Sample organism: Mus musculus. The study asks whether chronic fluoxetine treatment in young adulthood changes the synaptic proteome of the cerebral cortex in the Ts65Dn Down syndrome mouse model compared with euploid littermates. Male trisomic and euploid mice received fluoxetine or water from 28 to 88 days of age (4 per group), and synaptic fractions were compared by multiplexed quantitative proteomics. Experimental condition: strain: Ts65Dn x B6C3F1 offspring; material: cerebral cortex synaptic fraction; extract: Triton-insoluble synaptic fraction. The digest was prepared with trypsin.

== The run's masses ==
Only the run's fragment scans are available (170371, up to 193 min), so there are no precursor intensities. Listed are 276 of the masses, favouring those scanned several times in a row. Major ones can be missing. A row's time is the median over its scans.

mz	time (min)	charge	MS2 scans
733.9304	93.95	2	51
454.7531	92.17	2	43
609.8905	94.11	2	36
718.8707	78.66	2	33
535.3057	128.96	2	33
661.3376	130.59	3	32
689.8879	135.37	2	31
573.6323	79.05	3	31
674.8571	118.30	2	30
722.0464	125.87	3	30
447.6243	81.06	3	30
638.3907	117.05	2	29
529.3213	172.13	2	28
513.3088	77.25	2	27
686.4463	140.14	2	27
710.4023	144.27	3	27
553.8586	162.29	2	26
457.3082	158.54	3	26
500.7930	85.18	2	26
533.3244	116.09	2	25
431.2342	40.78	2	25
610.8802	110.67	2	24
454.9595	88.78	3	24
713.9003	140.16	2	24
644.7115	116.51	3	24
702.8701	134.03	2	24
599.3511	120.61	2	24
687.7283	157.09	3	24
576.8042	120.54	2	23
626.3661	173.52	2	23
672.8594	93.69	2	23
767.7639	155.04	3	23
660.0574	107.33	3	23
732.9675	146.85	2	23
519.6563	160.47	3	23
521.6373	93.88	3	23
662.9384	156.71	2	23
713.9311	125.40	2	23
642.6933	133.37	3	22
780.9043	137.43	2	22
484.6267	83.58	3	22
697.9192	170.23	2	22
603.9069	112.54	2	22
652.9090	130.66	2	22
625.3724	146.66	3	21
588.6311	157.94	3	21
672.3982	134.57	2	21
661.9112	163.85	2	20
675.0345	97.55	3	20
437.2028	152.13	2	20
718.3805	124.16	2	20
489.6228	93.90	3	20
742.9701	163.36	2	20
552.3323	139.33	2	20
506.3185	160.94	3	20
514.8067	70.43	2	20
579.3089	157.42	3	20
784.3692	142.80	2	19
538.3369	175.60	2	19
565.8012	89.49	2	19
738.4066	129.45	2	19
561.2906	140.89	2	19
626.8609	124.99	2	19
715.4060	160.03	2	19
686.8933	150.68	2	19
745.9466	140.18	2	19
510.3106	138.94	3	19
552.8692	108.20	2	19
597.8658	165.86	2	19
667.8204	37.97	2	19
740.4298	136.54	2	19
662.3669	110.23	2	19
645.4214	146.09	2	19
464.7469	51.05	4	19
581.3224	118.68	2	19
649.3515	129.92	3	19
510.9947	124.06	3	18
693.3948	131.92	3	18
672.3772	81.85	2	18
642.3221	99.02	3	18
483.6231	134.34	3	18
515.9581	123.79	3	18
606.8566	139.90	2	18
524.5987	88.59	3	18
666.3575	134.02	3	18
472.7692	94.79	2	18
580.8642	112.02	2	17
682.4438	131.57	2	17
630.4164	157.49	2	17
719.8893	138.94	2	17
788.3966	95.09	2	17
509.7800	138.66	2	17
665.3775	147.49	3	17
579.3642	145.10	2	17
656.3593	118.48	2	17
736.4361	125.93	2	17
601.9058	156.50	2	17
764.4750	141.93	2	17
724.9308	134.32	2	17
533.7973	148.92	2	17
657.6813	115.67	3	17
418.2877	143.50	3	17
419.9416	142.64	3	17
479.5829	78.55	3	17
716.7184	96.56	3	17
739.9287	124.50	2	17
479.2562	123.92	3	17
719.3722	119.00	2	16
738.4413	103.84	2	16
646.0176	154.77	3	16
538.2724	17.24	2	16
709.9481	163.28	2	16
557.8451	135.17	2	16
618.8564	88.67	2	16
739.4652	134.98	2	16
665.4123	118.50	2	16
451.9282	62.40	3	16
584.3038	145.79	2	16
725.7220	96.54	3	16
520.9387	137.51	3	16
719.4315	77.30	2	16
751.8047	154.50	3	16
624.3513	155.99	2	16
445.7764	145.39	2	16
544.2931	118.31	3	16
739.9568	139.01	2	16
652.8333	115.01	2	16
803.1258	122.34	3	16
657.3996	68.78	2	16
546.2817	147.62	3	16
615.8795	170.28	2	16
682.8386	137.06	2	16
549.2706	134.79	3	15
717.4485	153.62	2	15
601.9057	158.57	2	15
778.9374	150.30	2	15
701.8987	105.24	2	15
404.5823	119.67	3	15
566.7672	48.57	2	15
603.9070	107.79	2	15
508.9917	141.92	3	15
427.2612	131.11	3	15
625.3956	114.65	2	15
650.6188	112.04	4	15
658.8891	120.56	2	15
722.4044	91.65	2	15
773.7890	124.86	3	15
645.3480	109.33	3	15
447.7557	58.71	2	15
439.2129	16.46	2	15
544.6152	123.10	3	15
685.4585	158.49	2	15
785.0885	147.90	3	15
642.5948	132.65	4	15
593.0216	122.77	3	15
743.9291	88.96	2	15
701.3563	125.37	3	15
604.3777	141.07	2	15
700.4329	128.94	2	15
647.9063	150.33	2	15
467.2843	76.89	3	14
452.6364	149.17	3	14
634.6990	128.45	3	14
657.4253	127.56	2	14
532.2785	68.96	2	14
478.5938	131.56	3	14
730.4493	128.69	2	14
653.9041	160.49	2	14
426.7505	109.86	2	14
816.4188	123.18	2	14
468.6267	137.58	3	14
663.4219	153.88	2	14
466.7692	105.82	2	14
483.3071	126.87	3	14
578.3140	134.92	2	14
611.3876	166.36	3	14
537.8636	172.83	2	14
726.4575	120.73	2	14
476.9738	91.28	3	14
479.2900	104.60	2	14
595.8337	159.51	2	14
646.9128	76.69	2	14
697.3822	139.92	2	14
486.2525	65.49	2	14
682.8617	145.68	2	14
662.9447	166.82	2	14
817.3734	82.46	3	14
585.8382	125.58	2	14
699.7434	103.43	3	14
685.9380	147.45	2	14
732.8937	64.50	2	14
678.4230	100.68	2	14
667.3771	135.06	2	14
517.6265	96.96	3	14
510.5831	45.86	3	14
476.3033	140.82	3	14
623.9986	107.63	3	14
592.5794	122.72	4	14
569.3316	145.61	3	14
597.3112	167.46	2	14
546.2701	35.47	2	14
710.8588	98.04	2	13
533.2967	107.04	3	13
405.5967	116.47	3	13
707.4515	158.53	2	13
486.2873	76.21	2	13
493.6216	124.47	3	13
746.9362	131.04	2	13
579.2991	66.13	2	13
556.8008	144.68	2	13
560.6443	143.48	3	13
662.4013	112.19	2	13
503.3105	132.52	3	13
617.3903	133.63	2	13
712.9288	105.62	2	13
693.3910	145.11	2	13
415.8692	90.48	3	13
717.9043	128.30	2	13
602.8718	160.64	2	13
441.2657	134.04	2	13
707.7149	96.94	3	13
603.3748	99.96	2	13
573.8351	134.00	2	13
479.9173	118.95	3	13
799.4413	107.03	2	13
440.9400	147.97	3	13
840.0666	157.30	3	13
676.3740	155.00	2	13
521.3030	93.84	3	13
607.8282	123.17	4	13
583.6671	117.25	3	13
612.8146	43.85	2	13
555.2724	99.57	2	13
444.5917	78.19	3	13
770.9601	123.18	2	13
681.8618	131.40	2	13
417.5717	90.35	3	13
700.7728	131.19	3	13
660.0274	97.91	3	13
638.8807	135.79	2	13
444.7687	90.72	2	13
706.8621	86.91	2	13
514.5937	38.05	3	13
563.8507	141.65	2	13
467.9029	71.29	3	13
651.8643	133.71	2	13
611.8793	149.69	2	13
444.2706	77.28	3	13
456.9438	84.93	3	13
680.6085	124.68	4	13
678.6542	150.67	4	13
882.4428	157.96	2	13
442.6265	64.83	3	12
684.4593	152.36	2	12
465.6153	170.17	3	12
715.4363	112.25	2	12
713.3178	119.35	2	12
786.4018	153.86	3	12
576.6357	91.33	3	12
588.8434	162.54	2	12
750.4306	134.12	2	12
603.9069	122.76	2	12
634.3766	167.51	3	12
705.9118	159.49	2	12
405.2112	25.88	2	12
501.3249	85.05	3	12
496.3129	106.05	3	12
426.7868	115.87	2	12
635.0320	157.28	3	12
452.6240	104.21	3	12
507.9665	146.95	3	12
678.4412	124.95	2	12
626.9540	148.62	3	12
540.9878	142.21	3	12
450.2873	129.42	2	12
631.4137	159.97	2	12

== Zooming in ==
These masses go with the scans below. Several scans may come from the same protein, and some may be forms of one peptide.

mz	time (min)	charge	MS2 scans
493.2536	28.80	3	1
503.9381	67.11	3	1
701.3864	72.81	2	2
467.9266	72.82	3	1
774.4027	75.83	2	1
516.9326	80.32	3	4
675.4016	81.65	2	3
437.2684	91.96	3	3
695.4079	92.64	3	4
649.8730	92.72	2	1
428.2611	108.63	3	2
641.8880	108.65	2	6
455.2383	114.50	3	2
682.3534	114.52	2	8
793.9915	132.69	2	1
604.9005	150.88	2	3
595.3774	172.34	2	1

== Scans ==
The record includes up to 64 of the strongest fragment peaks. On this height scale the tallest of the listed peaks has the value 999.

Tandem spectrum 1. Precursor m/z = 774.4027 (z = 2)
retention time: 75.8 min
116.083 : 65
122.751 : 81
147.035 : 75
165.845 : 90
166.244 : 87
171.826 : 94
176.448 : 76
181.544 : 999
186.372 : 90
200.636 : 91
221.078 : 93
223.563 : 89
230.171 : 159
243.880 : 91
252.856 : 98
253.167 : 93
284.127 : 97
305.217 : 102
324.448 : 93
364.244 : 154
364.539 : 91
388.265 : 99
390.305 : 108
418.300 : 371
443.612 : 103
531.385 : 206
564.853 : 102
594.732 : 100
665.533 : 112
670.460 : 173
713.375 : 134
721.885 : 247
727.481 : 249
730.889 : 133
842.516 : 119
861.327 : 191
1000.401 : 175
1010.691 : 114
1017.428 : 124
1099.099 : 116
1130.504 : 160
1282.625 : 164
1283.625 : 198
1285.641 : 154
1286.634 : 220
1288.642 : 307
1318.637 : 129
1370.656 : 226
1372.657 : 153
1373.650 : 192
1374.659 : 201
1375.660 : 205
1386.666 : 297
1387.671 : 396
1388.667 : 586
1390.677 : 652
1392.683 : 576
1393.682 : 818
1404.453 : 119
Ion assignments:
221.078 → y2
861.327 → y9
1017.428 → y10
1130.504 → y11
418.300 → b1
531.385 → b2
721.885 → b11++
1000.401 → y10-NH3
670.460 → b3-NH3
727.481 → b4-NH3
713.375 → b11-NH3++
390.305 → a1
305.217 → whole tag
Proposed peptide: (+304.21)-LIRGPGENGEDS
Chance of being right: 0.90
From: Twinfilin-2 (Twf2, Q9Z0P5)

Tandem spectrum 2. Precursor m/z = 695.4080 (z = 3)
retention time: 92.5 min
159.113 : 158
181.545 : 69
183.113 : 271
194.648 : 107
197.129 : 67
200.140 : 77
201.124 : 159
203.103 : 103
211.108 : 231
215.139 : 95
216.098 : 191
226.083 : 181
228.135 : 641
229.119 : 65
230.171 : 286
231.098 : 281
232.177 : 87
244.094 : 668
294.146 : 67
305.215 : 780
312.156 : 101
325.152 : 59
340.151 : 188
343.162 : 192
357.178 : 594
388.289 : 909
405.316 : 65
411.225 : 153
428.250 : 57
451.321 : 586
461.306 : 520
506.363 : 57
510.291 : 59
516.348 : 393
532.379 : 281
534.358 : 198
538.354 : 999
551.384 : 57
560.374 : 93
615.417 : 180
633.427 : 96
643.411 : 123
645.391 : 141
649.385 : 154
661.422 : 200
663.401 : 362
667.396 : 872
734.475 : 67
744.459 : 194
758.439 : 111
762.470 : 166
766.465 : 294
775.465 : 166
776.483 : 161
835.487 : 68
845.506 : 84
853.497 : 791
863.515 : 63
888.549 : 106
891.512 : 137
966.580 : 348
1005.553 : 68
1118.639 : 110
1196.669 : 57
Ion assignments:
451.321 → y1
538.354 → y2
667.396 → y3
766.465 → y4
853.497 → y5
966.580 → y6
1196.669 → y8
228.135 → b2
357.178 → b3
888.549 → b5
1118.639 → b7
649.385 → y3-H2O
835.487 → y5-H2O
211.108 → b2-NH3
340.151 → b3-NH3
200.140 → a2
183.113 → internal IS-H2O
201.124 → internal IS
203.103 → internal TE-CO
216.098 → internal NE-CO
226.083 → internal NE-H2O
229.119 → internal EV
231.098 → internal TE
244.094 → internal NE
325.152 → internal NEV-H2O
343.162 → internal NEV
506.363 → internal K(+304.21)T-CO
516.348 → internal K(+304.21)T-H2O
532.379 → internal VK(+304.21)
534.358 → internal K(+304.21)T
615.417 → internal VK(+304.21)T-H2O
633.427 → internal VK(+304.21)T
643.411 → internal EVK(+304.21)-H2O
645.391 → internal K(+304.21)TE-H2O
661.422 → internal EVK(+304.21)
663.401 → internal K(+304.21)TE
762.470 → internal EVK(+304.21)T
775.465 → internal NEVK(+304.21)
776.483 → internal K(+304.21)TEI
305.215 → whole tag
Proposed peptide: INEVK(+304.21)TEISVESK(+304.21)
Chance of being right: 0.99
From: Twinfilin-2 (Twf2, Q9Z0P5)

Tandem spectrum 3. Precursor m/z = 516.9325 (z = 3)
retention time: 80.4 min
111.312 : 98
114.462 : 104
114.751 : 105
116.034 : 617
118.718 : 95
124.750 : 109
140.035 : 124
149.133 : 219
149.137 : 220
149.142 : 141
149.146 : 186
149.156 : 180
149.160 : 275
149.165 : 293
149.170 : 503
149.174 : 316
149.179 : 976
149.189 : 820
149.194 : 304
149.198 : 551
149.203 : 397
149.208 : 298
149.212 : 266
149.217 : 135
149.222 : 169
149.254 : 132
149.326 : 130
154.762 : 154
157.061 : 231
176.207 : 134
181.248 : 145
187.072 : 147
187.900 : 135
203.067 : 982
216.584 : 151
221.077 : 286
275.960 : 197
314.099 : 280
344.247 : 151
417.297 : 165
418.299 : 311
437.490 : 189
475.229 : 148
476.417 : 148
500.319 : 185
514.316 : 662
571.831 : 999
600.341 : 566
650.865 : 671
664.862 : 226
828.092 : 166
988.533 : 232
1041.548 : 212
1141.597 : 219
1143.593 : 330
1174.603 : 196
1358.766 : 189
Ion assignments:
221.077 → y2
418.299 → b1
344.247 → b3++
514.316 → b7++
571.831 → b8++
600.341 → b9++
664.862 → b10++
203.067 → y2-H2O
Proposed peptide: (+304.21)-LIRGPGEN(+0.98)GEDS
Chance of being right: 0.99
From: Twinfilin-2 (Twf2, Q9Z0P5)

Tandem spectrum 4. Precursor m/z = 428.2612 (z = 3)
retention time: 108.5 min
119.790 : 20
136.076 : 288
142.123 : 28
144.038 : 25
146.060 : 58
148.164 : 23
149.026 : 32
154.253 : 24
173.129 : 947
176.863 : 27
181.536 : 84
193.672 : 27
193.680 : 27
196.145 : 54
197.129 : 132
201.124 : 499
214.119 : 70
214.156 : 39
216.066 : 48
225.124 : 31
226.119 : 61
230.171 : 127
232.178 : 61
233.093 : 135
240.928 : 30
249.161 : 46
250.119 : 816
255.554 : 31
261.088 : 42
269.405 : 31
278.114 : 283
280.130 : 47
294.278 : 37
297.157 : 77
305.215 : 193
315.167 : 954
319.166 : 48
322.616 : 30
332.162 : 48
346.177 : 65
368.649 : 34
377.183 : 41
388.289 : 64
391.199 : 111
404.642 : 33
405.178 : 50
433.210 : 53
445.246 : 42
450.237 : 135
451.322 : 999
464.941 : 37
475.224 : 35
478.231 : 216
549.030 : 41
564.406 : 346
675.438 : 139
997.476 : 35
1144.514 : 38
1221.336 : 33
Ion assignments:
451.322 → y1
564.406 → y2
201.124 → b2
315.167 → b3
478.231 → b4
675.438 → y3-NH3
297.157 → b3-H2O
173.129 → a2
450.237 → a4
214.119 → internal VN
250.119 → internal NY-CO
278.114 → internal NY
377.183 → internal VNY
391.199 → internal NYI
136.076 → Y immonium
305.215 → whole tag
Proposed peptide: TVNYIQLK(+304.21)
Chance of being right: 0.98
From: Twinfilin-2 (Twf2, Q9Z0P5)

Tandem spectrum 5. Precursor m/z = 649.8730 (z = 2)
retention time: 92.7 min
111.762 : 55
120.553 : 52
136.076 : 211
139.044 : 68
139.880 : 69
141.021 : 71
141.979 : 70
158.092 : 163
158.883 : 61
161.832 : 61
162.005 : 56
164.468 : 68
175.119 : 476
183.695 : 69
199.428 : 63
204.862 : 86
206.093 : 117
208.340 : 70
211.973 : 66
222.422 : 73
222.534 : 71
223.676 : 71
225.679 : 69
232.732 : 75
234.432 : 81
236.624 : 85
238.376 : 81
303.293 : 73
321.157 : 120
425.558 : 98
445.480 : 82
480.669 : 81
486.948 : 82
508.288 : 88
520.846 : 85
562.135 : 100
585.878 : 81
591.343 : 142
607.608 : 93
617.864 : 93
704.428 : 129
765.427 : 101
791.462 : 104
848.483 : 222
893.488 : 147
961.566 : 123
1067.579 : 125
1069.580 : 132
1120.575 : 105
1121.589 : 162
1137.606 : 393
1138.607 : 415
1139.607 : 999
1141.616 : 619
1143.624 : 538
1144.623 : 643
Ion assignments:
175.119 → y1
508.288 → y4
765.427 → y7
893.488 → y8
591.343 → b3
704.428 → b4
791.462 → b5
848.483 → b6
961.566 → b7
158.092 → y1-NH3
321.157 → y2-NH3
136.076 → Y immonium
Proposed peptide: (+304.21)-TQGLSGLYR
Chance of being right: 0.99
From: Mitochondrial glutamate carrier 2 (Slc25a18, Q9DB41)

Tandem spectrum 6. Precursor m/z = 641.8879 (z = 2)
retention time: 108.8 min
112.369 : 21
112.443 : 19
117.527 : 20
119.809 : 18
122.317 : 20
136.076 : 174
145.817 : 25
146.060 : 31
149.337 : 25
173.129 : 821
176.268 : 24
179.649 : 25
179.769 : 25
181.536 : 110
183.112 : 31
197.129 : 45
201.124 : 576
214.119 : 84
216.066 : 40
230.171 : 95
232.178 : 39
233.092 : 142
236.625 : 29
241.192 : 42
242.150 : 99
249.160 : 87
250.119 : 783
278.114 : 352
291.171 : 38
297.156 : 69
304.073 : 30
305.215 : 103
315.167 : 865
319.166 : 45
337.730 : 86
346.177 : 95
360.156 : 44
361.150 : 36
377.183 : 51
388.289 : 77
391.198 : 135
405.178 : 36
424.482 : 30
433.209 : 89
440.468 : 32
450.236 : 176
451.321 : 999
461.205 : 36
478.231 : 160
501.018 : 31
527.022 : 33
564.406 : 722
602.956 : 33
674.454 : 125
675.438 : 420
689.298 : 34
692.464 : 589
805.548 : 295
Same neutral mass as scan 4, at another charge and at about the same time. Shared peaks include scan 4's b2, b3, b4, y1 and y2.
Ion assignments:
451.321 → y1
564.406 → y2
692.464 → y3
805.548 → y4
201.124 → b2
315.167 → b3
478.231 → b4
674.454 → y3-H2O
675.438 → y3-NH3
183.112 → b2-H2O
297.156 → b3-H2O
461.205 → b4-NH3
173.129 → a2
450.236 → a4
214.119 → internal VN
242.150 → internal IQ
250.119 → internal NY-CO
278.114 → internal NY
377.183 → internal VNY
391.198 → internal NYI
136.076 → Y immonium
305.215 → whole tag
Proposed peptide: TVNYIQLK(+304.21)
Chance of being right: 0.99
From: Twinfilin-2 (Twf2, Q9Z0P5)

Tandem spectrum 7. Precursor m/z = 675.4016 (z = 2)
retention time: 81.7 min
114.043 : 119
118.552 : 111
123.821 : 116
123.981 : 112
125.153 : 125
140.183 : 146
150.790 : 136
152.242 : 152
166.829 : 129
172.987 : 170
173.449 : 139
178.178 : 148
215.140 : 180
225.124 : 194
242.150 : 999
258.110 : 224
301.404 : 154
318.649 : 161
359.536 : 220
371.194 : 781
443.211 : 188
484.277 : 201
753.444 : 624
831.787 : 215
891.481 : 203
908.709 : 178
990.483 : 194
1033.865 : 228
Ion assignments:
753.444 → y4
242.150 → b2
371.194 → b3
484.277 → b4
225.124 → b2-NH3
215.140 → internal LT
258.110 → internal QE
Proposed peptide: LQEILTNSK(+304.21)
Chance of being right: 0.98
From: GRIP1-associated protein 1 (Gripap1, Q8VD04)

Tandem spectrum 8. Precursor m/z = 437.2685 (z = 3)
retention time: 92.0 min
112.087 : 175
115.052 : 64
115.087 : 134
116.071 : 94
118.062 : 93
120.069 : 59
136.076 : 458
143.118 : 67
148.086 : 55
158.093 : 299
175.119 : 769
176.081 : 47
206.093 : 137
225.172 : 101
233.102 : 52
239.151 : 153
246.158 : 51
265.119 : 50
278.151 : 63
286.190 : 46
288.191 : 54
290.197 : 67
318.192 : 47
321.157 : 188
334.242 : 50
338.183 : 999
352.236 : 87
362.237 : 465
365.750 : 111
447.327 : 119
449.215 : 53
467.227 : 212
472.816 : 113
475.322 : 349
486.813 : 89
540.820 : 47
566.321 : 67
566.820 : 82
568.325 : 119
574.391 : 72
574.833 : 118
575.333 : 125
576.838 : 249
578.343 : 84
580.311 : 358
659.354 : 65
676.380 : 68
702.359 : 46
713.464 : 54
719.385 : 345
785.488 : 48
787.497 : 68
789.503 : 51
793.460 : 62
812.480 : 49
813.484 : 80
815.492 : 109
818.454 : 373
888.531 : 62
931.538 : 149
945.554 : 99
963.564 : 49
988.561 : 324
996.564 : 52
Ion assignments:
175.119 → y1
338.183 → y2
467.227 → y3
580.311 → y4
362.237 → b1
475.322 → b2
574.391 → b3
365.750 → b4++
486.813 → b6++
158.093 → y1-NH3
321.157 → y2-NH3
449.215 → y3-H2O
719.385 → y5-NH3
818.454 → y6-NH3
931.538 → y7-NH3
713.464 → b4-NH3
334.242 → a1
447.327 → a2
112.087 → R-NH3 immonium
136.076 → Y immonium
Proposed peptide: (+304.21)-GLVRLEYR
Chance of being right: 0.99
From: DNA repair nuclease/redox regulator APEX1 (Apex1, P28352)

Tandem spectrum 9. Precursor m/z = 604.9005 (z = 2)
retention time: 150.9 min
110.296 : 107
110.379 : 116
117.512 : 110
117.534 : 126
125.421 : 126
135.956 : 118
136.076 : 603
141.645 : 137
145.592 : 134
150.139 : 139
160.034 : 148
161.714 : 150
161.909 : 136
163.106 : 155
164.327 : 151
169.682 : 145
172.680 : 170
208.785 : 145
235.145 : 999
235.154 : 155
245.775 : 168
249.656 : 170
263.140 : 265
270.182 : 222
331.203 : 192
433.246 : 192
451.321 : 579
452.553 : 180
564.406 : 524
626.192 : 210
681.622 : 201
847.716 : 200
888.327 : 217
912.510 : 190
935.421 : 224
Ion assignments: -
Proposed peptide: not identified

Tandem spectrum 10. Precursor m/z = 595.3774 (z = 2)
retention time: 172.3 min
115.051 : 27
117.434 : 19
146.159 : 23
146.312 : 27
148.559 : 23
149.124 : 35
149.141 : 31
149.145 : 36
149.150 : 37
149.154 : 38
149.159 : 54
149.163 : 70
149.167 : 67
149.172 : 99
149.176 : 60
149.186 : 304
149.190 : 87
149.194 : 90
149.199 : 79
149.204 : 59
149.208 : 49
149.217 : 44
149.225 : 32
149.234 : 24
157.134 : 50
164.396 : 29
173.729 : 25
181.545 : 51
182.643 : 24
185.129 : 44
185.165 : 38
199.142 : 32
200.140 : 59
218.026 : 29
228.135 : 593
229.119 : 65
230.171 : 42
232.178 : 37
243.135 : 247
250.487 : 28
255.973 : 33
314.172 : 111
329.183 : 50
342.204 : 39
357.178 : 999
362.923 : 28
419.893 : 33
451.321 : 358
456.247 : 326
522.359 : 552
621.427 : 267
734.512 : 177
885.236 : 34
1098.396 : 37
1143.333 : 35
Ion assignments:
451.321 → y1
621.427 → y3
734.512 → y4
228.135 → b2
357.178 → b3
456.247 → b4
200.140 → a2
329.183 → a3
229.119 → internal EV
342.204 → internal EVI
Proposed peptide: LNEVIGLK(+304.21)
Chance of being right: 0.95
From: BAI1-associated protein 3 (Baiap3, Q80TT2)

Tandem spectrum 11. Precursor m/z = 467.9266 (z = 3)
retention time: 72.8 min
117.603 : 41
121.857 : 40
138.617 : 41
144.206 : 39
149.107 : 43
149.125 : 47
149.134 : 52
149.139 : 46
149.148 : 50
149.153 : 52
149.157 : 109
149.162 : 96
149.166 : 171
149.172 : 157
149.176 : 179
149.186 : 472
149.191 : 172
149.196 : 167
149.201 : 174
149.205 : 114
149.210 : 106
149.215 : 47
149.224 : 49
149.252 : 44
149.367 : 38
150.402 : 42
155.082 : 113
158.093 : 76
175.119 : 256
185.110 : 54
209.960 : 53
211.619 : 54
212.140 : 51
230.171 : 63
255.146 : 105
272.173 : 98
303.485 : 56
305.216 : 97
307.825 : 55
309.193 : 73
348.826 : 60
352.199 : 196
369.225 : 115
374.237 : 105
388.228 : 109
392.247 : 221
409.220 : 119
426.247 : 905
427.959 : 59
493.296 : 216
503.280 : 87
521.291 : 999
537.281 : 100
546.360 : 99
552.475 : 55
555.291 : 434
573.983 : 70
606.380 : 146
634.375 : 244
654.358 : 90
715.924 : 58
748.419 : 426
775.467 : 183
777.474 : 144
Ion assignments:
175.119 → y1
272.173 → y2
369.225 → y3
426.247 → y4
555.291 → y5
654.358 → y6
392.247 → b1
521.291 → b2
634.375 → b3
748.419 → b4
158.093 → y1-NH3
255.146 → y2-NH3
352.199 → y3-NH3
409.220 → y4-NH3
537.281 → y5-H2O
503.280 → b2-H2O
493.296 → a2
606.380 → a3
155.082 → internal GP
305.216 → whole tag
Proposed peptide: (+304.21)-SEINVEGPPR
Chance of being right: 0.99
From: Basigin (Bsg, P18572)

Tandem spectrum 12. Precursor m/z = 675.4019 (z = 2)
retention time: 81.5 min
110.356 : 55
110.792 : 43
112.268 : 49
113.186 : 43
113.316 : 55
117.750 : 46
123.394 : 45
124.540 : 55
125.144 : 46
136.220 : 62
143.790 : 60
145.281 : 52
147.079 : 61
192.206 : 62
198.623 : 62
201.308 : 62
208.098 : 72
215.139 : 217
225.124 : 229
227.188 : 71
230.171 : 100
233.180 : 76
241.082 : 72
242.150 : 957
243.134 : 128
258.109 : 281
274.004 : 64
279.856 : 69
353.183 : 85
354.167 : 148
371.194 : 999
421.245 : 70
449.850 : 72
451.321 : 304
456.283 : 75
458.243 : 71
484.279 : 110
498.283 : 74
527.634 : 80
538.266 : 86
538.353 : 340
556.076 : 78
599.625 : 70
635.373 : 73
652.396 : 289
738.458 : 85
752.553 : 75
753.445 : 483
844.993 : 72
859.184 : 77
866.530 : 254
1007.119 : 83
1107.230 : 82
Same precursor as scan 7 and at about the same time. Recurring here: scan 7's b2, b3, b4 and y4.
Ion assignments:
451.321 → y1
538.353 → y2
652.396 → y3
753.445 → y4
866.530 → y5
242.150 → b2
371.194 → b3
484.279 → b4
635.373 → y3-NH3
225.124 → b2-NH3
353.183 → b3-H2O
354.167 → b3-NH3
456.283 → a4
215.139 → internal LT
243.134 → internal EI
258.109 → internal QE
Proposed peptide: LQEILTNSK(+304.21)
Chance of being right: 0.99
From: GRIP1-associated protein 1 (Gripap1, Q8VD04)

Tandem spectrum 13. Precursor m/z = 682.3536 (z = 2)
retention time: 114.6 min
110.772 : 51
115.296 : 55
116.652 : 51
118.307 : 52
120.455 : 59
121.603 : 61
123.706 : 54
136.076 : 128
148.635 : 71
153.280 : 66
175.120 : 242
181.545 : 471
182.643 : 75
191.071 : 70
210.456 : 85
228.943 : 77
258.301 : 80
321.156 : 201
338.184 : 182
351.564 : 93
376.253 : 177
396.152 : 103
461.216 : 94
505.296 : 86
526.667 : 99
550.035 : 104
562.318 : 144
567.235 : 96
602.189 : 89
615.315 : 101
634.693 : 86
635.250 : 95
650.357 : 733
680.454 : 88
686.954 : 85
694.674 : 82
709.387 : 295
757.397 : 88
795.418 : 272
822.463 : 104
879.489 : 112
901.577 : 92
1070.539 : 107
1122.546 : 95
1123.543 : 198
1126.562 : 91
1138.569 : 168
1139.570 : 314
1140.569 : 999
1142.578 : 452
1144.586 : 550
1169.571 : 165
Ion assignments:
175.120 → y1
338.184 → y2
376.253 → b1
505.296 → b2
562.318 → b3
709.387 → b4
822.463 → b5
879.489 → b6
321.156 → y2-NH3
795.418 → y7-CH4SO
650.357 → precursor-CH4SO++
136.076 → Y immonium
Proposed peptide: (+304.21)-AEGFLGM(+15.99)YR
Chance of being right: 0.99
From: Mitochondrial glutamate carrier 2 (Slc25a18, Q9DB41)

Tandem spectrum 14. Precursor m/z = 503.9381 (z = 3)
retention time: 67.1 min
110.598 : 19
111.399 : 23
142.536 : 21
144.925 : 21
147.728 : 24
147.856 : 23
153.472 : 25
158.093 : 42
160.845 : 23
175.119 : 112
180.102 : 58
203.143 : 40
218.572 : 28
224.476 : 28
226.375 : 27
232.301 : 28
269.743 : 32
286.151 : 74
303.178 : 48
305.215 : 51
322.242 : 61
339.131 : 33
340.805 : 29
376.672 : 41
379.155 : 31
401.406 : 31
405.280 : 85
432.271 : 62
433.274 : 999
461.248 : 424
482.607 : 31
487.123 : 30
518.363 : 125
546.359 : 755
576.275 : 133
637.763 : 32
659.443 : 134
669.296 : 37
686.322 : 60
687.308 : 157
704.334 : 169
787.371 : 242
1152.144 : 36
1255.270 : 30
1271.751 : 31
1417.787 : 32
Ion assignments:
175.119 → y1
303.178 → y2
461.248 → y4
576.275 → y5
704.334 → y6
433.274 → b1
546.359 → b2
659.443 → b3
158.093 → y1-NH3
286.151 → y2-NH3
686.322 → y6-H2O
687.308 → y6-NH3
787.371 → y7-CH4SO
405.280 → a1
518.363 → a2
482.607 → precursor-CH4SO+++
305.215 → whole tag
Proposed peptide: (+304.21)-QLLM(+15.99)QDGTQR
Chance of being right: 0.99
From: Mitochondrial glutamate carrier 2 (Slc25a18, Q9DB41)

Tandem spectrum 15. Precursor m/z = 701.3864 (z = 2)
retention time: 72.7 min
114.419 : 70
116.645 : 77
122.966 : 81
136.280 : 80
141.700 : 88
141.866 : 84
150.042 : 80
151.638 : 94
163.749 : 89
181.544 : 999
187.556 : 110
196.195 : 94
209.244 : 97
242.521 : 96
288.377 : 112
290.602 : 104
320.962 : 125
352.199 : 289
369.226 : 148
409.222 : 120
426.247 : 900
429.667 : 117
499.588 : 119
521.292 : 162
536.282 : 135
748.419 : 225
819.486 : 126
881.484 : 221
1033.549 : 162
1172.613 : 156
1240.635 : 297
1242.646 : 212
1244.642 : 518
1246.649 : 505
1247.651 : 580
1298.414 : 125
Same neutral mass as scan 11, at another charge and at about the same time. Shared peaks include scan 11's b2, b4, y3 and y4.
Ion assignments:
369.226 → y3
426.247 → y4
881.484 → y8
521.292 → b2
748.419 → b4
1033.549 → b7
352.199 → y3-NH3
409.222 → y4-NH3
Proposed peptide: (+304.21)-SEINVEGPPR
Chance of being right: 0.90
From: Basigin (Bsg, P18572)

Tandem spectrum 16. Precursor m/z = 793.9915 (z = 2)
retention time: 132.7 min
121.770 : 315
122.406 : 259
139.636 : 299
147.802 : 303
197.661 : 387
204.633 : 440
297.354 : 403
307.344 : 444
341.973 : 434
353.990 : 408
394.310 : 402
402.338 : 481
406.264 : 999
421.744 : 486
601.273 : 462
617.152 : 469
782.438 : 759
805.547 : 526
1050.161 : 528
Ion assignments:
805.547 → y4
406.264 → b1
782.438 → b4
Proposed peptide: (+304.21)-TVNYIQLK(+304.21)
Chance of being right: 0.90
From: Twinfilin-2 (Twf2, Q9Z0P5)

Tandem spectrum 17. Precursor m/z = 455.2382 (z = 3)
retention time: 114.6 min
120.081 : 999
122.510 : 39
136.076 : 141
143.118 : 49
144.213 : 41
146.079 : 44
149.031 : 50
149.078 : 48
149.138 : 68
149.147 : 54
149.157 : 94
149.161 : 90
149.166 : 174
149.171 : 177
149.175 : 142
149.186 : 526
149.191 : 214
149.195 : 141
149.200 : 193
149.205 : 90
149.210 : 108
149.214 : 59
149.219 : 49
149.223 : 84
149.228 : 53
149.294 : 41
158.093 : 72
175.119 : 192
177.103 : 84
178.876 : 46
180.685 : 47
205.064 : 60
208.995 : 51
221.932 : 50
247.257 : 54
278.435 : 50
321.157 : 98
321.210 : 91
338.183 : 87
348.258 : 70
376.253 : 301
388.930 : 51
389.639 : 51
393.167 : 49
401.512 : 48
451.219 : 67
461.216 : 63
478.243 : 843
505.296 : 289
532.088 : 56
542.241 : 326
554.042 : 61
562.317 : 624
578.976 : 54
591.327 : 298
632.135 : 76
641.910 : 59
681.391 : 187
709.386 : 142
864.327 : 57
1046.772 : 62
The same neutral mass as scan 13, at another charge and at about the same time. Shared peaks include that scan's b1, b2, b3, b4, y1 and y2.
Ion assignments:
175.119 → y1
338.183 → y2
542.241 → y4
376.253 → b1
505.296 → b2
562.317 → b3
709.386 → b4
158.093 → y1-NH3
321.157 → y2-NH3
478.243 → y4-CH4SO
591.327 → y5-CH4SO
348.258 → a1
681.391 → a4
120.081 → F immonium
136.076 → Y immonium
Proposed peptide: (+304.21)-AEGFLGM(+15.99)YR
Chance of being right: 0.99
From: Mitochondrial glutamate carrier 2 (Slc25a18, Q9DB41)

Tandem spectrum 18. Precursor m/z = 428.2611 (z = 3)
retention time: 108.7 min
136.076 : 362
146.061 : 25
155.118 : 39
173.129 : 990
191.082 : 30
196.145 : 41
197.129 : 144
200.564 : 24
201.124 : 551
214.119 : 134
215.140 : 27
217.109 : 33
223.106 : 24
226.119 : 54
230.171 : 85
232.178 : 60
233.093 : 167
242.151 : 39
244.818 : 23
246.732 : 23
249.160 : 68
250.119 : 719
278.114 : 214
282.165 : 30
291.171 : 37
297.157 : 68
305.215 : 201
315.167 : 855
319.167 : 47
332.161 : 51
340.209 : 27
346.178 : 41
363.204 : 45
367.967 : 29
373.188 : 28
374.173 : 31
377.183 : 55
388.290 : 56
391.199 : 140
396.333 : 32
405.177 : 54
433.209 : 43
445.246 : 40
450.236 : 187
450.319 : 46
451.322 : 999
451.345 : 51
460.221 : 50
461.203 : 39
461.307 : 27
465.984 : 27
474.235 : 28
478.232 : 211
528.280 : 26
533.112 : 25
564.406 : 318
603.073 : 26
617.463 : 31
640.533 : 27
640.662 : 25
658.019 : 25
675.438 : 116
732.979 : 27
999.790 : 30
Same neutral mass as scan 6, at another charge and at about the same time. The peaks in common include scan 6's b2, b3, b4, y1 and y2.
Ion assignments:
451.322 → y1
564.406 → y2
201.124 → b2
315.167 → b3
478.232 → b4
675.438 → y3-NH3
297.157 → b3-H2O
460.221 → b4-H2O
461.203 → b4-NH3
173.129 → a2
450.236 → a4
214.119 → internal VN
242.151 → internal IQ
250.119 → internal NY-CO
278.114 → internal NY
377.183 → internal VNY
391.199 → internal NYI
136.076 → Y immonium
305.215 → whole tag
Proposed peptide: TVNYIQLK(+304.21)
Chance of being right: 0.98
From: Twinfilin-2 (Twf2, Q9Z0P5)

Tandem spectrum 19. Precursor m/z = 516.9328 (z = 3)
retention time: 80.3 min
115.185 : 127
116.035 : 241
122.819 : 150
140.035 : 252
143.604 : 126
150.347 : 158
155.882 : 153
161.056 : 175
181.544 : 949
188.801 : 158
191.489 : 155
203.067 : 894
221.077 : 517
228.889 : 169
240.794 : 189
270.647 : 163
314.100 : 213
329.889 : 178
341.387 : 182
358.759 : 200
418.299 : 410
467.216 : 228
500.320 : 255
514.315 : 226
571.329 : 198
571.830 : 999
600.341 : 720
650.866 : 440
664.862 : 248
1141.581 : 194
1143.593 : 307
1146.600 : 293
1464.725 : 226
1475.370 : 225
The same precursor as scan 3 and at about the same time. Shared peaks include that scan's b1, b7++, b8++, b9++, b10++ and y2.
Ion assignments:
221.077 → y2
418.299 → b1
514.315 → b7++
571.830 → b8++
600.341 → b9++
664.862 → b10++
203.067 → y2-H2O
Proposed peptide: (+304.21)-LIRGPGEN(+0.98)GEDS
Chance of being right: 0.80
From: Twinfilin-2 (Twf2, Q9Z0P5), if the peptide is right

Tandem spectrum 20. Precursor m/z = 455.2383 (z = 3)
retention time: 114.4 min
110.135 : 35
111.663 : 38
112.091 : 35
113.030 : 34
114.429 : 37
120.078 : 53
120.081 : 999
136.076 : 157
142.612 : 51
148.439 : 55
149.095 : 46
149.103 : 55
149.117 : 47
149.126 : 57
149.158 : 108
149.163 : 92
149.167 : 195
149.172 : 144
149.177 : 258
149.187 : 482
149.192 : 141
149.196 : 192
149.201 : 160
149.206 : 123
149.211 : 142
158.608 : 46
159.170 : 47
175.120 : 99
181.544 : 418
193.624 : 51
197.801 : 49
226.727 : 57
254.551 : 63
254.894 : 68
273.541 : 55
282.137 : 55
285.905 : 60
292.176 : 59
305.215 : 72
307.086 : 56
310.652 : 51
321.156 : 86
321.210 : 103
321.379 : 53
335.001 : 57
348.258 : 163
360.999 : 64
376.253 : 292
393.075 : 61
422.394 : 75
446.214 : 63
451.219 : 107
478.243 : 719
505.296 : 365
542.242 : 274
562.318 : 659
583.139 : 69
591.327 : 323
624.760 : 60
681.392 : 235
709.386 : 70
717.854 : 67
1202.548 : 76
Same precursor as scan 17 and at about the same time. The peaks in common include scan 17's b1, b2, b3, b4, y1 and y4.
Ion assignments:
175.120 → y1
542.242 → y4
376.253 → b1
505.296 → b2
562.318 → b3
709.386 → b4
321.156 → y2-NH3
478.243 → y4-CH4SO
591.327 → y5-CH4SO
348.258 → a1
681.392 → a4
120.081 → F immonium
136.076 → Y immonium
305.215 → whole tag
Proposed peptide: (+304.21)-AEGFLGM(+15.99)YR
Chance of being right: 0.98
From: Mitochondrial glutamate carrier 2 (Slc25a18, Q9DB41)

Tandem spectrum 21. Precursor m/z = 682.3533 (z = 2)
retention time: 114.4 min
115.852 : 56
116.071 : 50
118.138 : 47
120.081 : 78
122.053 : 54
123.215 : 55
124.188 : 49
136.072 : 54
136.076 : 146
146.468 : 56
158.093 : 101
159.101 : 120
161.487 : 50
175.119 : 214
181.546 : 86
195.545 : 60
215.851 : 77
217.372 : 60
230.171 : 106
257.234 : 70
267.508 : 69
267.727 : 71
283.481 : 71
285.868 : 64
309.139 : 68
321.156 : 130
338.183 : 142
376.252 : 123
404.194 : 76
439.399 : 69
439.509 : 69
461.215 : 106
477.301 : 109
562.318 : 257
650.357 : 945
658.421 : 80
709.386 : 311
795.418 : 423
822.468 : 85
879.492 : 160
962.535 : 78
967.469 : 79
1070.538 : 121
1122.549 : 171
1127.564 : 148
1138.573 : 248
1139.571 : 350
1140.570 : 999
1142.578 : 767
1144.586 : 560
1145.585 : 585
The same precursor as scan 13 and at about the same time. Shared peaks include scan 13's b1, b3, b4, b5, b6, y1 and y2.
Ion assignments:
175.119 → y1
338.183 → y2
376.252 → b1
562.318 → b3
709.386 → b4
822.468 → b5
879.492 → b6
158.093 → y1-NH3
321.156 → y2-NH3
795.418 → y7-CH4SO
962.535 → b7-CH4SO
477.301 → a2
650.357 → precursor-CH4SO++
120.081 → F immonium
136.076 → Y immonium
Proposed peptide: (+304.21)-AEGFLGM(+15.99)YR
Chance of being right: 0.99
From: Mitochondrial glutamate carrier 2 (Slc25a18, Q9DB41)

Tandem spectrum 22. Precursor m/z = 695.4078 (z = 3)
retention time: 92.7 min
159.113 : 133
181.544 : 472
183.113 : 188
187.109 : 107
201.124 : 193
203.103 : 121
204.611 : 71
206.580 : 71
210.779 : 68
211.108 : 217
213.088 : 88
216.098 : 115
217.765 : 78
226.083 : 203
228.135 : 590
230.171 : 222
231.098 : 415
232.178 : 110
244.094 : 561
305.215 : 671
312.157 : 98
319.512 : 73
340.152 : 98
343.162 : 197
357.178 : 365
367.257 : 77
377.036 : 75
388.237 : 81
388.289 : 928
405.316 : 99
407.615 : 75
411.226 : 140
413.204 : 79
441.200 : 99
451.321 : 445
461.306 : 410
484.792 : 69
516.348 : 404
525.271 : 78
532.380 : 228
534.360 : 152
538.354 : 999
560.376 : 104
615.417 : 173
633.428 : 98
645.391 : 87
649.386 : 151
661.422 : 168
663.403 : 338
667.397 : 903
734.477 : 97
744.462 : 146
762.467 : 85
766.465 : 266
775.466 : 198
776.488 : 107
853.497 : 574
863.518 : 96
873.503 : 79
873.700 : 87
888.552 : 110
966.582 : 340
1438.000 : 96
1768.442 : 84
Same precursor as scan 2 and at about the same time. Recurring here: that scan's b3, b5, y1, y2, y3, y4, y5 and y6.
Ion assignments:
451.321 → y1
538.354 → y2
667.397 → y3
766.465 → y4
853.497 → y5
966.582 → y6
228.135 → b2
357.178 → b3
888.552 → b5
649.386 → y3-H2O
211.108 → b2-NH3
340.152 → b3-NH3
343.162 → internal NEV
615.417 → internal VK(+304.21)T-H2O
633.428 → internal VK(+304.21)T
645.391 → internal K(+304.21)TE-H2O
661.422 → internal EVK(+304.21)
663.403 → internal K(+304.21)TE
762.467 → internal EVK(+304.21)T
775.466 → internal NEVK(+304.21)
776.488 → internal K(+304.21)TEI
305.215 → whole tag
Proposed peptide: INEVK(+304.21)TEISVESK(+304.21)
Chance of being right: 0.99
From: Twinfilin-2 (Twf2, Q9Z0P5)

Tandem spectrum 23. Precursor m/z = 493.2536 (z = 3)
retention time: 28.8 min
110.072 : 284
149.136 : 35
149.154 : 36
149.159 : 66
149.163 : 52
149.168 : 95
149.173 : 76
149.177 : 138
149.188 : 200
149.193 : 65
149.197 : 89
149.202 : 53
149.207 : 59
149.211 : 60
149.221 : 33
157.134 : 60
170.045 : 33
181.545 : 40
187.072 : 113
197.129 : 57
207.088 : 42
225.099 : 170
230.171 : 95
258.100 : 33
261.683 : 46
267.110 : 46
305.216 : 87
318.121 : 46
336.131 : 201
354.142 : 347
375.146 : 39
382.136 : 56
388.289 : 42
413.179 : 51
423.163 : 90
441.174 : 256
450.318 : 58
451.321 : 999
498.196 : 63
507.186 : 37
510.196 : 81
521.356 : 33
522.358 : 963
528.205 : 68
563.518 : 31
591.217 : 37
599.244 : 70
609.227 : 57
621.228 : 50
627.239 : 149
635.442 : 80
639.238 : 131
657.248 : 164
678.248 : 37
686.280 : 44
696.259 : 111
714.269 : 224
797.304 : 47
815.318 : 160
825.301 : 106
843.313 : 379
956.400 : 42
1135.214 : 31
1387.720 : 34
Ion assignments:
451.321 → y1
522.358 → y2
261.683 → y2++
635.442 → y3
354.142 → b3
441.174 → b4
528.205 → b5
657.248 → b6
714.269 → b7
843.313 → b8
956.400 → b9
336.131 → b3-H2O
423.163 → b4-H2O
510.196 → b5-H2O
639.238 → b6-H2O
696.259 → b7-H2O
825.301 → b8-H2O
413.179 → a4
686.280 → a7
815.318 → a8
187.072 → internal EG
207.088 → internal HS-H2O
225.099 → internal HS
267.110 → internal EH
110.072 → H immonium
305.216 → whole tag
Proposed peptide: SEHSSEGELAK(+304.21)
Chance of being right: 0.95
From: Basigin (Bsg, P18572)

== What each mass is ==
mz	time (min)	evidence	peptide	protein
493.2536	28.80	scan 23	SEHSSEGELAK(+304.21)	Bsg
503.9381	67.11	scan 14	(+304.21)-QLLM(+15.99)QDGTQR	Slc25a18
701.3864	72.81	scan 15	(+304.21)-SEINVEGPPR	Bsg
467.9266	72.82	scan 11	(+304.21)-SEINVEGPPR	Bsg
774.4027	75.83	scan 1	(+304.21)-LIRGPGENGEDS	Twf2
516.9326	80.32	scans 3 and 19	(+304.21)-LIRGPGEN(+0.98)GEDS	Twf2
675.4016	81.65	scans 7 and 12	LQEILTNSK(+304.21)	Gripap1
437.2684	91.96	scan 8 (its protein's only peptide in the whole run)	(+304.21)-GLVRLEYR	Apex1 (rests on one peptide)
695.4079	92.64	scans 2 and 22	INEVK(+304.21)TEISVESK(+304.21)	Twf2
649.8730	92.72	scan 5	(+304.21)-TQGLSGLYR	Slc25a18
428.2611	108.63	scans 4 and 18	TVNYIQLK(+304.21)	Twf2
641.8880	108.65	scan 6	TVNYIQLK(+304.21)	Twf2
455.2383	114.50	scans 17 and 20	(+304.21)-AEGFLGM(+15.99)YR	Slc25a18
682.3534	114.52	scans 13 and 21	(+304.21)-AEGFLGM(+15.99)YR	Slc25a18
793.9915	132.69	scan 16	(+304.21)-TVNYIQLK(+304.21)	Twf2
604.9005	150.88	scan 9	unassigned	-
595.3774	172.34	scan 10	LNEVIGLK(+304.21)	Baiap3

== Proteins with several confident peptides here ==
- Scans 1, 2, 3, 4, 6, 16, 18 and 22: 3 peptides of Twinfilin-2 (Twf2, Q9Z0P5). These scans cover residues 159-171, 197-204 and 338-349 of its 349 residues. Scan 19 may belong here too.
- Scans 5, 13, 14, 17, 20 and 21: 3 peptides of Mitochondrial glutamate carrier 2 (Slc25a18, Q9DB41). These scans cover residues 63-71, 96-105 and 181-189 of its 320 residues.
- Scans 11, 15 and 23: 2 peptides of Basigin (Bsg, P18572). These scans cover residues 213-222 and 229-239 of its 389 residues.